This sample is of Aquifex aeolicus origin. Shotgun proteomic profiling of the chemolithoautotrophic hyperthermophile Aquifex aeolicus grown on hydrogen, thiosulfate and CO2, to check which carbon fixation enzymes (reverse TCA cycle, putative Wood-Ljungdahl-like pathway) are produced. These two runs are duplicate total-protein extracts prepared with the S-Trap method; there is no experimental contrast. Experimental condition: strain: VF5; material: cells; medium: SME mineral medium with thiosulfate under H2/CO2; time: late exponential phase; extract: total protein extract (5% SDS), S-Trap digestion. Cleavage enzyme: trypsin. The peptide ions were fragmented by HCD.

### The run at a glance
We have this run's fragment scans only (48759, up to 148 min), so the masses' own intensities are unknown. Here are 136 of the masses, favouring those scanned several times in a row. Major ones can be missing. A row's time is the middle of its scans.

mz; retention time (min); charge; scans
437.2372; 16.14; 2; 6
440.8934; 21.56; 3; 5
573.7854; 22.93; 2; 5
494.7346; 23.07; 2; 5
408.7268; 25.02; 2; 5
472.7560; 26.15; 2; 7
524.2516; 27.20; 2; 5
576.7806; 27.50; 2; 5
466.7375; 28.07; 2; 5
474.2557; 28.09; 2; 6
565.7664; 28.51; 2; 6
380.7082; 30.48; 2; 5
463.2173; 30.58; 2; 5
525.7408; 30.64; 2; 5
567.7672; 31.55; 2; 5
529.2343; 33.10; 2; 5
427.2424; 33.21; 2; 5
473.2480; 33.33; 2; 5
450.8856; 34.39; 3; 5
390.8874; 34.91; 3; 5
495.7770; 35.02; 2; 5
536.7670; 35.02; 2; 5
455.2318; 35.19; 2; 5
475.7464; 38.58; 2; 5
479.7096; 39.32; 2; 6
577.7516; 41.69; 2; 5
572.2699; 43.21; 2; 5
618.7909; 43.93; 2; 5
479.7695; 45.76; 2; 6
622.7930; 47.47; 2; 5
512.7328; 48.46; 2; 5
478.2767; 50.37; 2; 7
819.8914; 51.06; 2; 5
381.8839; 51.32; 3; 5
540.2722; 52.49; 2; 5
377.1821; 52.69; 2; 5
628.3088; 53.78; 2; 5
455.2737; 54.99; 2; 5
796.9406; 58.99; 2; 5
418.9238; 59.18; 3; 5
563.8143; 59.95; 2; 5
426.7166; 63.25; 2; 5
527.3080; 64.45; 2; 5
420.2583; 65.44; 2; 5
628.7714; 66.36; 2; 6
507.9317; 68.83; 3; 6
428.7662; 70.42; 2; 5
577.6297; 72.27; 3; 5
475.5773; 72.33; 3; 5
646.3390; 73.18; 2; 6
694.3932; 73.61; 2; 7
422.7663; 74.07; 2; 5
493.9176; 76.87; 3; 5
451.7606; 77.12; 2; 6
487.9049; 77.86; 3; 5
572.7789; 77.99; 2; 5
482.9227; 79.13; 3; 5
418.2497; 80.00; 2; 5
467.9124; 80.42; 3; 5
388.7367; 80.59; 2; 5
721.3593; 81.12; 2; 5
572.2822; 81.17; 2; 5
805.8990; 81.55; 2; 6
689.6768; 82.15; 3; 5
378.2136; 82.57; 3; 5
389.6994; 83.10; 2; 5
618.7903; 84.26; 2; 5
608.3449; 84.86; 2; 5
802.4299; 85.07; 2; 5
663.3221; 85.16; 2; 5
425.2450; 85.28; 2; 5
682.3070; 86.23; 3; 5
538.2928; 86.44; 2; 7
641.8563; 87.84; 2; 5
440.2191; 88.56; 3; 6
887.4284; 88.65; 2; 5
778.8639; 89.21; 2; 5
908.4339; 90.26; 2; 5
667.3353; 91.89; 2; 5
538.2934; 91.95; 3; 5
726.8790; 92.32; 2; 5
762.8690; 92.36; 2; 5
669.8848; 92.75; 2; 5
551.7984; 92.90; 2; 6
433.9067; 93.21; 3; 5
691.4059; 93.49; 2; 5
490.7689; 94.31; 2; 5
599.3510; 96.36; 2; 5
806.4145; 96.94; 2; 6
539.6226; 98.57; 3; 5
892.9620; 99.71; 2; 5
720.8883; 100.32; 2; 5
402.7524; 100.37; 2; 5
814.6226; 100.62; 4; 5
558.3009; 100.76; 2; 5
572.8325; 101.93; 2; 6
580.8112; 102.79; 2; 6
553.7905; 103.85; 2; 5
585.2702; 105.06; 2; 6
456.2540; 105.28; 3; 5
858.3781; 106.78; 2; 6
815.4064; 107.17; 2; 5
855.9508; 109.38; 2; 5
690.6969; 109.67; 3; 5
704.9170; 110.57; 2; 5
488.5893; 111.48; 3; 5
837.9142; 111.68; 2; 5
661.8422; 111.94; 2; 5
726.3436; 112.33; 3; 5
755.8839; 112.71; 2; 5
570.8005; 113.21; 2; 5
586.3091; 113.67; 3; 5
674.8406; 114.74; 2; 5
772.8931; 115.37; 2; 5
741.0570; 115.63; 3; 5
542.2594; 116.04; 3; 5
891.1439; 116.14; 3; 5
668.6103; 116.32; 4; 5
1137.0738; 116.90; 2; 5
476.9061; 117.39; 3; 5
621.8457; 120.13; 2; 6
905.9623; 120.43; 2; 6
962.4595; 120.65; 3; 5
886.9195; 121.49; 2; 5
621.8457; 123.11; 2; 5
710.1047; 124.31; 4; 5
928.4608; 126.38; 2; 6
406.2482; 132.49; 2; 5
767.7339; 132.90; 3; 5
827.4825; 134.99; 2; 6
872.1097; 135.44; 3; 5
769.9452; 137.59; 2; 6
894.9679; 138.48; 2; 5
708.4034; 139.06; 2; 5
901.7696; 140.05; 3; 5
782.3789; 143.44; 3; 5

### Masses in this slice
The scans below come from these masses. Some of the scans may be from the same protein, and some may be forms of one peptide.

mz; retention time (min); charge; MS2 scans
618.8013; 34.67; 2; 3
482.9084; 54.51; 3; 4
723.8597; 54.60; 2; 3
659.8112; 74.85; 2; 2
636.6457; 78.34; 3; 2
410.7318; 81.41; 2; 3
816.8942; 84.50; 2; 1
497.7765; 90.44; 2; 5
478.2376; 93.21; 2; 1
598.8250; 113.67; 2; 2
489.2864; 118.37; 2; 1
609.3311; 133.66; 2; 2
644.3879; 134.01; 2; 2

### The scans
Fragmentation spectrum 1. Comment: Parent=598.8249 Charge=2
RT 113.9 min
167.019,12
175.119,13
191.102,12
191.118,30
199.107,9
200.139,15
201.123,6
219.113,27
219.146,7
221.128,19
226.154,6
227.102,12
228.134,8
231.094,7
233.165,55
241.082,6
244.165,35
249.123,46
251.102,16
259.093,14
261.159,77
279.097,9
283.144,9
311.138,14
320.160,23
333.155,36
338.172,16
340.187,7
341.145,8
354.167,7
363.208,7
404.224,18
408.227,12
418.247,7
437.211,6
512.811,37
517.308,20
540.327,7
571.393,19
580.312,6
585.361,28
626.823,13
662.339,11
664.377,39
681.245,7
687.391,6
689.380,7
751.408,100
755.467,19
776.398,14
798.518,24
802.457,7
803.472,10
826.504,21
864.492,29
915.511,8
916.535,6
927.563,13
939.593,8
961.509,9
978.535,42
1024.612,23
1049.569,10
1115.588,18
Assignment: FANLSFITQR
ID confidence: almost certain, 99%
Source protein: NADH dehydrogenase I chain L (nuoL2, O67027)
Peaks accounted for: 751.41 y6, 978.54 y8, 664.38 y5, 333.16 b3, 191.12 a2, 864.49 y7, 219.11 b2, 517.31 y4, 404.22 y3, 776.40 b7-NH3, 175.12 y1, 1049.57 y9, 961.51 y8-NH3

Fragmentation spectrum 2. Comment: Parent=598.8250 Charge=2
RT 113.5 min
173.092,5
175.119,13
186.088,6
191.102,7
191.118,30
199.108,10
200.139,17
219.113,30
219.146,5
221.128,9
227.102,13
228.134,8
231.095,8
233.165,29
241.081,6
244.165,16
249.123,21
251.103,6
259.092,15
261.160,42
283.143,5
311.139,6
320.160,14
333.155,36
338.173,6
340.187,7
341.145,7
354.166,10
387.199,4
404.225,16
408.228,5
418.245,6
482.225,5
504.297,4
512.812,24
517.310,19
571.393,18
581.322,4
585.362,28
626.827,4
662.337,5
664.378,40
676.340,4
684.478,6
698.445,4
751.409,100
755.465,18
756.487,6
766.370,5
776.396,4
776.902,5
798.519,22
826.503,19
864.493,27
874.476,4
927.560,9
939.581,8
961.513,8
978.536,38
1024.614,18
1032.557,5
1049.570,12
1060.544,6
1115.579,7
The same precursor as scan 1 and at about the same time. The peaks in common include that scan's y1, y3, y4, y5, y6, y7, y8 and y9.
Assignment: FANLSFITQR
ID confidence: almost certain, 99%
Source protein: NADH dehydrogenase I chain L (nuoL2, O67027)
Peaks accounted for: 751.41 y6, 261.16 internal-FI, 664.38 y5, 978.54 y8, 333.16 b3, 219.11 b2, 191.12 a2, 233.17 internal-FI-CO, 864.49 y7, 517.31 y4, 200.14 internal-NL-CO, 404.23 y3, 175.12 y1, 1049.57 y9, 961.51 y8-NH3, 228.13 internal-NL, 186.09 internal-AN, 387.20 y3-NH3, 776.40 b7-NH3

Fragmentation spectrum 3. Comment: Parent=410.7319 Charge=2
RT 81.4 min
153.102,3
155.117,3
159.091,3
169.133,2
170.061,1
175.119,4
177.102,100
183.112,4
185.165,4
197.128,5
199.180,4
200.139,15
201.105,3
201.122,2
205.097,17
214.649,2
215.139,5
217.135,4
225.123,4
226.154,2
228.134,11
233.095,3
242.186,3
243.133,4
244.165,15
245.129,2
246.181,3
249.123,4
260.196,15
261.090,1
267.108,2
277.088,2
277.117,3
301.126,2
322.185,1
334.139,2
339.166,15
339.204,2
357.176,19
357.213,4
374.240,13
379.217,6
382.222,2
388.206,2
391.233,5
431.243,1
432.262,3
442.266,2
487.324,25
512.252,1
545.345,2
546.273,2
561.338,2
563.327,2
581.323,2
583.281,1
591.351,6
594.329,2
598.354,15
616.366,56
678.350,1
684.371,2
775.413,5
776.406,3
Assignment: GFELNLK
ID confidence: almost certain, 99%
Source protein: Putative restriction endonuclease domain-containing protein (aq_1194, O67253)
Peaks accounted for: 177.10 a2, 616.37 y5, 487.32 y4, 357.18 internal-ELN, 205.10 b2, 598.35 y5-H2O, 244.17 y4²⁺, 260.20 y2, 339.17 internal-ELN-H2O, 200.14 internal-LN-CO, 374.24 y3, 228.13 internal-LN, 215.14 internal-EL-CO, 243.13 internal-EL, 225.12 internal-EL-H2O, 357.21 y3-NH3, 249.12 internal-FE-CO, 277.12 internal-FE, 242.19 y2-H2O, 382.22 y6²⁺, 334.14 b3

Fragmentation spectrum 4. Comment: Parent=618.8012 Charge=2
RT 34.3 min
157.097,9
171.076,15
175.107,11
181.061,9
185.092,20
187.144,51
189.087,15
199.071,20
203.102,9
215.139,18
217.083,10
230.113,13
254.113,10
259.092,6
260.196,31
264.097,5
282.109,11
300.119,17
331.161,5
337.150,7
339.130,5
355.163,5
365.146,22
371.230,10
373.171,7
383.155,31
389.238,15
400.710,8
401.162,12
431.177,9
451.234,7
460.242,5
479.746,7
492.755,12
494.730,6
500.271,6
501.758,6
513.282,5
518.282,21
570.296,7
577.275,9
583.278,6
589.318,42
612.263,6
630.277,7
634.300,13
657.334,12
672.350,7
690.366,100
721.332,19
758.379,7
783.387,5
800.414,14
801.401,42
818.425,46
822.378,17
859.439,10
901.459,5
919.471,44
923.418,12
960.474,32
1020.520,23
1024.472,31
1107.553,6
Assignment: ESTTQTAEELK
ID confidence: almost certain, 99%
Source protein: Uncharacterized protein aq_1201 (aq_1201, O67257)
Peaks accounted for: 690.37 y6, 818.43 y7, 919.47 y8, 801.40 y7-NH3, 589.32 y5, 260.20 y2, 1020.52 y9, 518.28 y4, 185.09 internal-TT-H2O, 199.07 b2-H2O, 300.12 b3-H2O, 189.09 a2, 389.24 y3, 800.41 y7-H2O, 230.11 internal-TQ, 401.16 b4-H2O, 175.11 internal-TT-CO, 371.23 y3-H2O, 217.08 b2, 203.10 internal-TT, 431.18 internal-TAEE, 400.71 y7-H2O²⁺, 672.35 y6-H2O, 630.28 b6-H2O, 451.23 y8-H2O²⁺, 500.27 y4-H2O, 259.09 internal-EE, 1107.55 y10, 501.76 y9-H2O²⁺, 901.46 y8-H2O, 331.16 internal-TTQ, 460.24 y8²⁺

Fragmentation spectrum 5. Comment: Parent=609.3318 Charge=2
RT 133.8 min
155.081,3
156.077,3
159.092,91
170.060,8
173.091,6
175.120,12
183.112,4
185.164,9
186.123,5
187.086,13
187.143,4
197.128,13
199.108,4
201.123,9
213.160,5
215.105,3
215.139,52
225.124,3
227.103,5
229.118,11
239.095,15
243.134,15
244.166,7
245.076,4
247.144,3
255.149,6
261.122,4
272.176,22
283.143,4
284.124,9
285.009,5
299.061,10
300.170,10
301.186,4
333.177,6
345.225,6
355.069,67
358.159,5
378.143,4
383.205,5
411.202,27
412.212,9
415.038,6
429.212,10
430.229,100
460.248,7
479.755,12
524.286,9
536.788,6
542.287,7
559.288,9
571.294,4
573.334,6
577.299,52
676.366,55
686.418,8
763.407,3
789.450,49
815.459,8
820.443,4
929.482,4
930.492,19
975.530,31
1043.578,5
Assignment: ELWLVFPGEK
ID confidence: almost certain, 99%
Source protein: Putative restriction endonuclease domain-containing protein (aq_1194, O67253)
Peaks accounted for: 430.23 y4, 159.09 immonium W, 676.37 y6, 215.14 a2, 577.30 y5, 789.45 y7, 975.53 y8, 411.20 b3-H2O, 272.18 internal-LW-CO, 243.13 b2, 479.76 y8-NH3²⁺, 429.21 b3, 300.17 internal-LW, 284.12 internal-PGE, 524.29 b4-H2O, 559.29 y5-H2O, 185.16 internal-LV-CO, 333.18 y3, 213.16 internal-LV, 247.14 internal-VF, 225.12 b2-H2O, 155.08 internal-PG

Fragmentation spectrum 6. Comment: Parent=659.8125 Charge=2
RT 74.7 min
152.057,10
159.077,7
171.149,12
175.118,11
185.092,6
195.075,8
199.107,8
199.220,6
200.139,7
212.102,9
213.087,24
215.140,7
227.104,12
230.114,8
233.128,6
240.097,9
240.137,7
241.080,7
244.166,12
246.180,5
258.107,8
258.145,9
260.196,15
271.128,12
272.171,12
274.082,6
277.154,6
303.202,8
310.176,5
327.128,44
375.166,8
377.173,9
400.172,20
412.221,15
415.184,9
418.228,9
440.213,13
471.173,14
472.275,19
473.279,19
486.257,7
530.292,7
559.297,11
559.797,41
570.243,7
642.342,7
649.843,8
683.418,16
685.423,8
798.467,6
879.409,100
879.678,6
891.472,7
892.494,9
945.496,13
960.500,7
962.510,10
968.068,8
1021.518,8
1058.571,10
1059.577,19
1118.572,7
Assignment: DPNIPEDEVYK
ID confidence: highly likely, 90%
Source protein: NADH dehydrogenase I chain L (nuoL2, O67027)
Peaks accounted for: 879.41 y7, 327.13 b3, 213.09 b2, 412.22 a4, 471.17 internal-PEDE, 440.21 b4, 195.08 b2-H2O, 570.24 internal-PEDEV, 185.09 a2, 310.18 y2

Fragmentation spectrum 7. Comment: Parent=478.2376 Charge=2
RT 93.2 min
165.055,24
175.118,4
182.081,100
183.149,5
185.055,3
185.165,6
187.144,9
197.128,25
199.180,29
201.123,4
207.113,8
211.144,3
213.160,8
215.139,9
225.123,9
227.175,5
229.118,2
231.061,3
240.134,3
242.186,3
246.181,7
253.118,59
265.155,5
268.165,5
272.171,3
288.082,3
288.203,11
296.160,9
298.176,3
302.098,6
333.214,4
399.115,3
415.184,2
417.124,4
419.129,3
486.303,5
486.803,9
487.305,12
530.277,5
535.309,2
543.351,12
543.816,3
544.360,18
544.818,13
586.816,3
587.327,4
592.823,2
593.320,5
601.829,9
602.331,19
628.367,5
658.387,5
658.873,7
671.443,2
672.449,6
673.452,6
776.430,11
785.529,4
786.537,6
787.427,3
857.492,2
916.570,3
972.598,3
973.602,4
Assignment: none found

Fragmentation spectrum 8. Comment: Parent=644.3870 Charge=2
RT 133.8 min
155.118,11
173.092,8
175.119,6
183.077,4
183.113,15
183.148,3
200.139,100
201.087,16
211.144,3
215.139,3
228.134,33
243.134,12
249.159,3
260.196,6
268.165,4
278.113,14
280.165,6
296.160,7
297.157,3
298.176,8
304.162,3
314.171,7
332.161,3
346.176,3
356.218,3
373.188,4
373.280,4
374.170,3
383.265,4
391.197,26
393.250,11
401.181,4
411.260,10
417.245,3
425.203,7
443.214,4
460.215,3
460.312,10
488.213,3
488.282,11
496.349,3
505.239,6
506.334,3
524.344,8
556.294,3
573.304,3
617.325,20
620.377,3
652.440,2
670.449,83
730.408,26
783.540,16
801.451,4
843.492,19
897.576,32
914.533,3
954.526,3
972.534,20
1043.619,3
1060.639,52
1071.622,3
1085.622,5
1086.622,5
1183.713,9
Assignment: NLYNIPLSILK
ID confidence: almost certain, 99%
Source protein: Uncharacterized protein aq_1201 (aq_1201, O67257)
Peaks accounted for: 200.14 a2, 670.45 y6, 1060.64 y9, 228.13 b2, 897.58 y8, 391.20 b3, 783.54 y7, 278.11 internal-YN, 411.26 internal-IPLS, 460.31 y4, 524.34 internal-PLSIL, 298.18 internal-PLS, 260.20 y2, 280.17 internal-PLS-H2O, 505.24 b4, 383.27 y7-H2O²⁺, 373.19 b3-H2O, 373.28 y3, 374.17 b3-NH3, 1043.62 y9-NH3, 211.14 internal-IP, 488.21 b4-NH3, 183.15 internal-IP-CO, 652.44 y6-H2O

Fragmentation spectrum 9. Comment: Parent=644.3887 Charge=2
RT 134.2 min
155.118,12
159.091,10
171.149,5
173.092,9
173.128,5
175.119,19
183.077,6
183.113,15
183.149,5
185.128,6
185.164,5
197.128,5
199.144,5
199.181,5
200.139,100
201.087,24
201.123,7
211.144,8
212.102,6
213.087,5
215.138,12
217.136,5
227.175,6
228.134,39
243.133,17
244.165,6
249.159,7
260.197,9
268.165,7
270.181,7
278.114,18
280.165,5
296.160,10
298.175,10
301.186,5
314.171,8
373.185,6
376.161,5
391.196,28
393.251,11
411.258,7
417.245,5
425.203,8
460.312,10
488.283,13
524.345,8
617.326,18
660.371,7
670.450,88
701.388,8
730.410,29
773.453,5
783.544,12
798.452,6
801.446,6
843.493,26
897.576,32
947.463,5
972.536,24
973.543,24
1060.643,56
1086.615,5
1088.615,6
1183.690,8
Same precursor as scan 8 and at about the same time. Recurring here: scan 8's b2, b3, y2, y4, y6, y8 and y9.
Assignment: NLYNIPLSILK
ID confidence: almost certain, 99%
Source protein: Uncharacterized protein aq_1201 (aq_1201, O67257)
Peaks accounted for: 200.14 a2, 670.45 y6, 1060.64 y9, 228.13 b2, 897.58 y8, 391.20 b3, 278.11 internal-YN, 183.11 internal-LS-H2O, 460.31 y4, 298.18 internal-PLS, 260.20 y2, 211.14 internal-IP, 524.35 internal-PLSIL, 411.26 internal-IPLS, 201.12 internal-LS, 373.19 b3-H2O, 227.18 internal-IL, 173.13 internal-LS-CO, 280.17 internal-PLS-H2O, 199.18 internal-IL-CO, 183.15 internal-IP-CO

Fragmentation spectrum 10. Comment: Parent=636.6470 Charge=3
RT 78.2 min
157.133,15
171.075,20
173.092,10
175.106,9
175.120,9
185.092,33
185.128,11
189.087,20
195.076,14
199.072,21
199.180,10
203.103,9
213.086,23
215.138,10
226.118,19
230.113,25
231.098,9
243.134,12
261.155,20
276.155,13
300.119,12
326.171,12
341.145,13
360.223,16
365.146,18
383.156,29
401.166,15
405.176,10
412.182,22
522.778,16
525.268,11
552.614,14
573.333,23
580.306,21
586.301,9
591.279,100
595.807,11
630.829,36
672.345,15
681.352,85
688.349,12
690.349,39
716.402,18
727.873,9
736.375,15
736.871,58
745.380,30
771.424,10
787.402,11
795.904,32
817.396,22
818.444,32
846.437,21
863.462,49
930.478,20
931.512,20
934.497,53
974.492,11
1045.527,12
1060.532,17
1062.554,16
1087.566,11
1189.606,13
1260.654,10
Compared with scan 4, this peptide measures about 671.33 Da heavier. Moved by the same mass, divided by the ion's charge: scan 4's y4 to 1189.61 (y10 here), y5 to 1260.65 (y11 here), y8²⁺ to 795.90 (y14²⁺ here).
Assignment: ESTTQTAEELKVPSMEK
ID confidence: almost certain, 99%
Source protein: Uncharacterized protein aq_1201 (aq_1201, O67257)
Peaks accounted for: 591.28 y5, 681.35 y12²⁺, 736.87 y13-NH3²⁺, 690.35 y6, 630.83 y11²⁺, 185.09 internal-PS, 818.44 y7, 795.90 y14²⁺, 745.38 y13²⁺, 230.11 internal-TQ, 846.44 y15²⁺, 199.07 b2-H2O, 189.09 a2, 672.35 y6-H2O, 736.38 y13-H2O²⁺, 401.17 b4-H2O, 1189.61 y10, 276.16 y2, 243.13 internal-EL, 300.12 b3-H2O, 215.14 internal-EL-CO, 173.09 internal-TA, 1260.65 y11, 203.10 internal-TT, 586.30 y10-H2O²⁺, 175.11 internal-TT-CO

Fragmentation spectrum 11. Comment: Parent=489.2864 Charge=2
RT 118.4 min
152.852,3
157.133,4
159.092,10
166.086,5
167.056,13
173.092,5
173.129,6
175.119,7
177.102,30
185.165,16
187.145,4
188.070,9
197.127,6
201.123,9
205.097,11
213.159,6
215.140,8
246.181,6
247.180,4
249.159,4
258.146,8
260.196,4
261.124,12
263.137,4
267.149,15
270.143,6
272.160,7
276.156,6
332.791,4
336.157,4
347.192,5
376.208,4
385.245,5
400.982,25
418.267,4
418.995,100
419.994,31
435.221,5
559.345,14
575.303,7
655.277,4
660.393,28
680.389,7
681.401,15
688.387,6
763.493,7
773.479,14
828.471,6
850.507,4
Assignment: GFITGLLEK
ID confidence: almost certain, 99%
Source protein: NADH dehydrogenase I chain L (nuoL2, O67027)
Peaks accounted for: 177.10 a2, 660.39 y6, 773.48 y7, 559.35 y5, 205.10 b2, 258.15 y2-H2O, 272.16 internal-ITG, 276.16 y2, 385.25 internal-ITGL

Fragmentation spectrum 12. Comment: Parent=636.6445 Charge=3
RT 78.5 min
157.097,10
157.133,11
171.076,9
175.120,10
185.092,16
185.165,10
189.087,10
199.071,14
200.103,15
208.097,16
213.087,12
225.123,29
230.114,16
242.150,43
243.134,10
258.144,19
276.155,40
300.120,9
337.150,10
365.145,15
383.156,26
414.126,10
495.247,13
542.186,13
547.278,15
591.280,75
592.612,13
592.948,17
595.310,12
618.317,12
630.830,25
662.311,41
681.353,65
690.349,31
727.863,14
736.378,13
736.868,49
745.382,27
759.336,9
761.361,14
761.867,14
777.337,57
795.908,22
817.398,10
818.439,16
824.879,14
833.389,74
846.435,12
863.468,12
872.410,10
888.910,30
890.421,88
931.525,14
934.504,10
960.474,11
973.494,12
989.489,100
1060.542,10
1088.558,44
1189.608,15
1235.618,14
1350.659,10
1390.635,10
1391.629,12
Same precursor as scan 10 and at about the same time. The peaks in common include that scan's y6, y7, y10, y11²⁺, y12²⁺, y13²⁺, y14²⁺ and y15²⁺.
Assignment: ESTTQTAEELKVPSMEK
ID confidence: almost certain, 99%
Source protein: Uncharacterized protein aq_1201 (aq_1201, O67257)
Peaks accounted for: 591.28 y5, 681.35 y12²⁺, 736.87 y13-NH3²⁺, 276.16 y2, 690.35 y6, 745.38 y13²⁺, 630.83 y11²⁺, 795.91 y14²⁺, 258.14 y2-H2O, 818.44 y7, 1189.61 y10, 199.07 b2-H2O, 931.53 y8, 736.38 y13-H2O²⁺, 846.44 y15²⁺, 595.31 y10²⁺, 189.09 a2, 872.41 b16-H2O²⁺, 300.12 b3-H2O
Likely also present: LQGSGNDFVVIDDRDEK, charge 3, m/z 636.31; its peaks: 242.15 b2, 662.31 y5, 777.34 y6, 890.42 y7, 989.49 y8, 1088.56 y9, 1235.62 y10, 1350.66 y11

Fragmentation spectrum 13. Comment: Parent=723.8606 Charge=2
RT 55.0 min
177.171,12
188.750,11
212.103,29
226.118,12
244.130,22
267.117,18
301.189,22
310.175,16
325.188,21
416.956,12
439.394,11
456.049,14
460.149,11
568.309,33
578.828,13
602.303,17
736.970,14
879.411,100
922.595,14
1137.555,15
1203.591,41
Against scan 6, the neutral mass is about 128.10 Da heavier. Shared peaks include that scan's y2 and y7. Moved by the same mass: scan 6's b4 to 568.31 (b5 here).
Assignment: KDPNIPEDEVYK
ID confidence: highly likely, 90%
Source protein: NADH dehydrogenase I chain L (nuoL2, O67027)
Peaks accounted for: 879.41 y7, 1203.59 y10, 568.31 b5, 212.10 internal-PN, 244.13 b2, 325.19 internal-PNI, 602.30 y10²⁺, 310.18 y2, 1137.56 b10, 226.12 b2-H2O

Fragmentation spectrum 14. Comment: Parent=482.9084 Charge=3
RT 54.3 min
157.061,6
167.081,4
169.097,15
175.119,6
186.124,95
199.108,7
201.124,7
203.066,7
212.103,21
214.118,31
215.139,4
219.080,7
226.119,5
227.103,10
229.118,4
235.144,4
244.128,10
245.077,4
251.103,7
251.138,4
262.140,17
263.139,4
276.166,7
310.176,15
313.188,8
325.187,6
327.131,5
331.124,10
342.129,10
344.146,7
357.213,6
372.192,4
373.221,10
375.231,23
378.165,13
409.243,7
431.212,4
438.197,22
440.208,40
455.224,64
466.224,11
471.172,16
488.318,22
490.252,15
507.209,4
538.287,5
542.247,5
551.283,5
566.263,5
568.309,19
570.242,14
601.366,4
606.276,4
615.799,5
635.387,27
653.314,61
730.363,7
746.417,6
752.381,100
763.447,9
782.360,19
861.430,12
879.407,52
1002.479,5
Same neutral mass as scan 13, in a different charge state. The peaks in common include that scan's b2, b5, y2 and y7.
Assignment: KDPNIPEDEVYK
ID confidence: almost certain, 99%
Source protein: NADH dehydrogenase I chain L (nuoL2, O67027)
Peaks accounted for: 455.22 b4, 653.31 y5, 879.41 y7, 440.21 y7²⁺, 438.20 b4-NH3, 568.31 b5, 782.36 y6, 471.17 internal-PEDE, 310.18 y2, 570.24 internal-PEDEV, 227.10 b2-NH3, 244.13 b2, 342.13 internal-PED, 313.19 a3, 344.15 internal-DEV, 409.24 y3, 325.19 internal-PNI, 226.12 b2-H2O, 327.13 internal-DPN, 538.29 y4, 551.28 b5-NH3, 507.21 internal-DEVY

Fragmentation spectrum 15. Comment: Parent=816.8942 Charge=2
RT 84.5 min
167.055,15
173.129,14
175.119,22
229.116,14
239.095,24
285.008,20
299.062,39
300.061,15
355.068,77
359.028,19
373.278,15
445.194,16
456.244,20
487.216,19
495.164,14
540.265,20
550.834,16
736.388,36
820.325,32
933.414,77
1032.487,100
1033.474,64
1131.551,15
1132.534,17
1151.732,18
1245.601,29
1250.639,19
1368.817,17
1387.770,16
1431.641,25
Assignment: ISGENVVLEEEEER selected as M+1
ID confidence: almost certain, 99%
Source protein: General secretion pathway protein E (gspE, O67452)
Peaks accounted for: 1032.49 y8, 933.41 y7, 820.33 y6, 1245.60 y10, 1431.64 y12, 175.12 y1, 1131.55 y9, 173.13 a2

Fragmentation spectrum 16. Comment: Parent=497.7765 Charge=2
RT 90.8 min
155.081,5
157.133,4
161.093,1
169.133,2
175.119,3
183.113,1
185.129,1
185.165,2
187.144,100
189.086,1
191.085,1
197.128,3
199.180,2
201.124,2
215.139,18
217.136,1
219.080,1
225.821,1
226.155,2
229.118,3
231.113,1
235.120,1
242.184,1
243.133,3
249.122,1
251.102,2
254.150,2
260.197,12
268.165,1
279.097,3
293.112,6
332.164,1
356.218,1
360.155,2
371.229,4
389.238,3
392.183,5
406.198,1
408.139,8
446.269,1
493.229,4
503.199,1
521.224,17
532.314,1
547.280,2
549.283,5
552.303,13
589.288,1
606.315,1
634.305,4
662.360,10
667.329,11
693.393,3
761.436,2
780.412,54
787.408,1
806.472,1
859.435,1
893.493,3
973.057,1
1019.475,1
Assignment: TILDYEIK
ID confidence: almost certain, 99%
Source protein: Uncharacterized protein aq_1201 (aq_1201, O67257)
Peaks accounted for: 187.14 a2, 780.41 y6, 215.14 b2, 521.22 internal-LDYE, 552.30 y4, 260.20 y2, 667.33 y5, 408.14 internal-DYE, 293.11 internal-YE, 392.18 internal-LDY, 371.23 y3-H2O, 243.13 internal-EI, 229.12 internal-LD, 389.24 y3, 197.13 b2-H2O, 893.49 y7, 279.10 internal-DY, 251.10 internal-DY-CO, 201.12 internal-LD-CO, 406.20 internal-YEI, 242.18 y2-H2O, 606.32 b5

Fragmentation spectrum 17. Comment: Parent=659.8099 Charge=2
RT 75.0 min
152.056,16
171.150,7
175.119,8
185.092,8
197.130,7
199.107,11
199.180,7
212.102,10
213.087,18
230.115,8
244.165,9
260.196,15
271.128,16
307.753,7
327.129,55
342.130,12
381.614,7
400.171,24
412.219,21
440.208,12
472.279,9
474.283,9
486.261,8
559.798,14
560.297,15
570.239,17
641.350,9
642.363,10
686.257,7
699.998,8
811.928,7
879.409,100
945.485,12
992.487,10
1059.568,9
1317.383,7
Same precursor as scan 6 and at about the same time. Shared peaks include that scan's b2, b3, b4 and y7.
Assignment: DPNIPEDEVYK
ID confidence: highly likely, 90%
Source protein: NADH dehydrogenase I chain L (nuoL2, O67027)
Peaks accounted for: 879.41 y7, 327.13 b3, 412.22 a4, 213.09 b2, 570.24 internal-PEDEV, 342.13 internal-PED, 440.21 b4, 992.49 y8, 185.09 a2

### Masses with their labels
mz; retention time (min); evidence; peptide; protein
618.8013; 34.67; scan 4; ESTTQTAEELK; aq_1201
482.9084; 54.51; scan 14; KDPNIPEDEVYK; nuoL2
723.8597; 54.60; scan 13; KDPNIPEDEVYK; nuoL2
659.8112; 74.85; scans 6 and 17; DPNIPEDEVYK; nuoL2
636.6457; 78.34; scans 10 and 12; ESTTQTAEELKVPSMEK; aq_1201
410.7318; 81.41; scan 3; GFELNLK; Putative restriction endonuclease domain-containing protein (O67253)
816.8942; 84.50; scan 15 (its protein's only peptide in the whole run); ISGENVVLEEEEER selected as M+1; gspE (rests on one peptide)
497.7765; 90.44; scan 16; TILDYEIK; aq_1201
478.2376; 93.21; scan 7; no label; -
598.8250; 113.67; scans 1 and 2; FANLSFITQR; nuoL2
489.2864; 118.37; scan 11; GFITGLLEK; nuoL2
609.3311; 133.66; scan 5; ELWLVFPGEK; Putative restriction endonuclease domain-containing protein (O67253)
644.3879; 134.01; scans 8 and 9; NLYNIPLSILK; aq_1201

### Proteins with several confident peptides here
- Scans 1, 2, 6, 11, 13, 14 and 17: 4 peptides of NADH dehydrogenase I chain L (nuoL2, O67027). These scans cover residues 150-159, 340-351 and 682-690 of its 787 residues.
- Scans 3 and 5: 2 peptides of Putative restriction endonuclease domain-containing protein (aq_1194, O67253). These scans cover residues 131-140 and 171-177 of its 180 residues.
- Scans 4, 8, 9, 10, 12 and 16: 4 peptides of Uncharacterized protein aq_1201 (aq_1201, O67257). These scans cover residues 25-41, 70-80 and 84-91 of its 112 residues.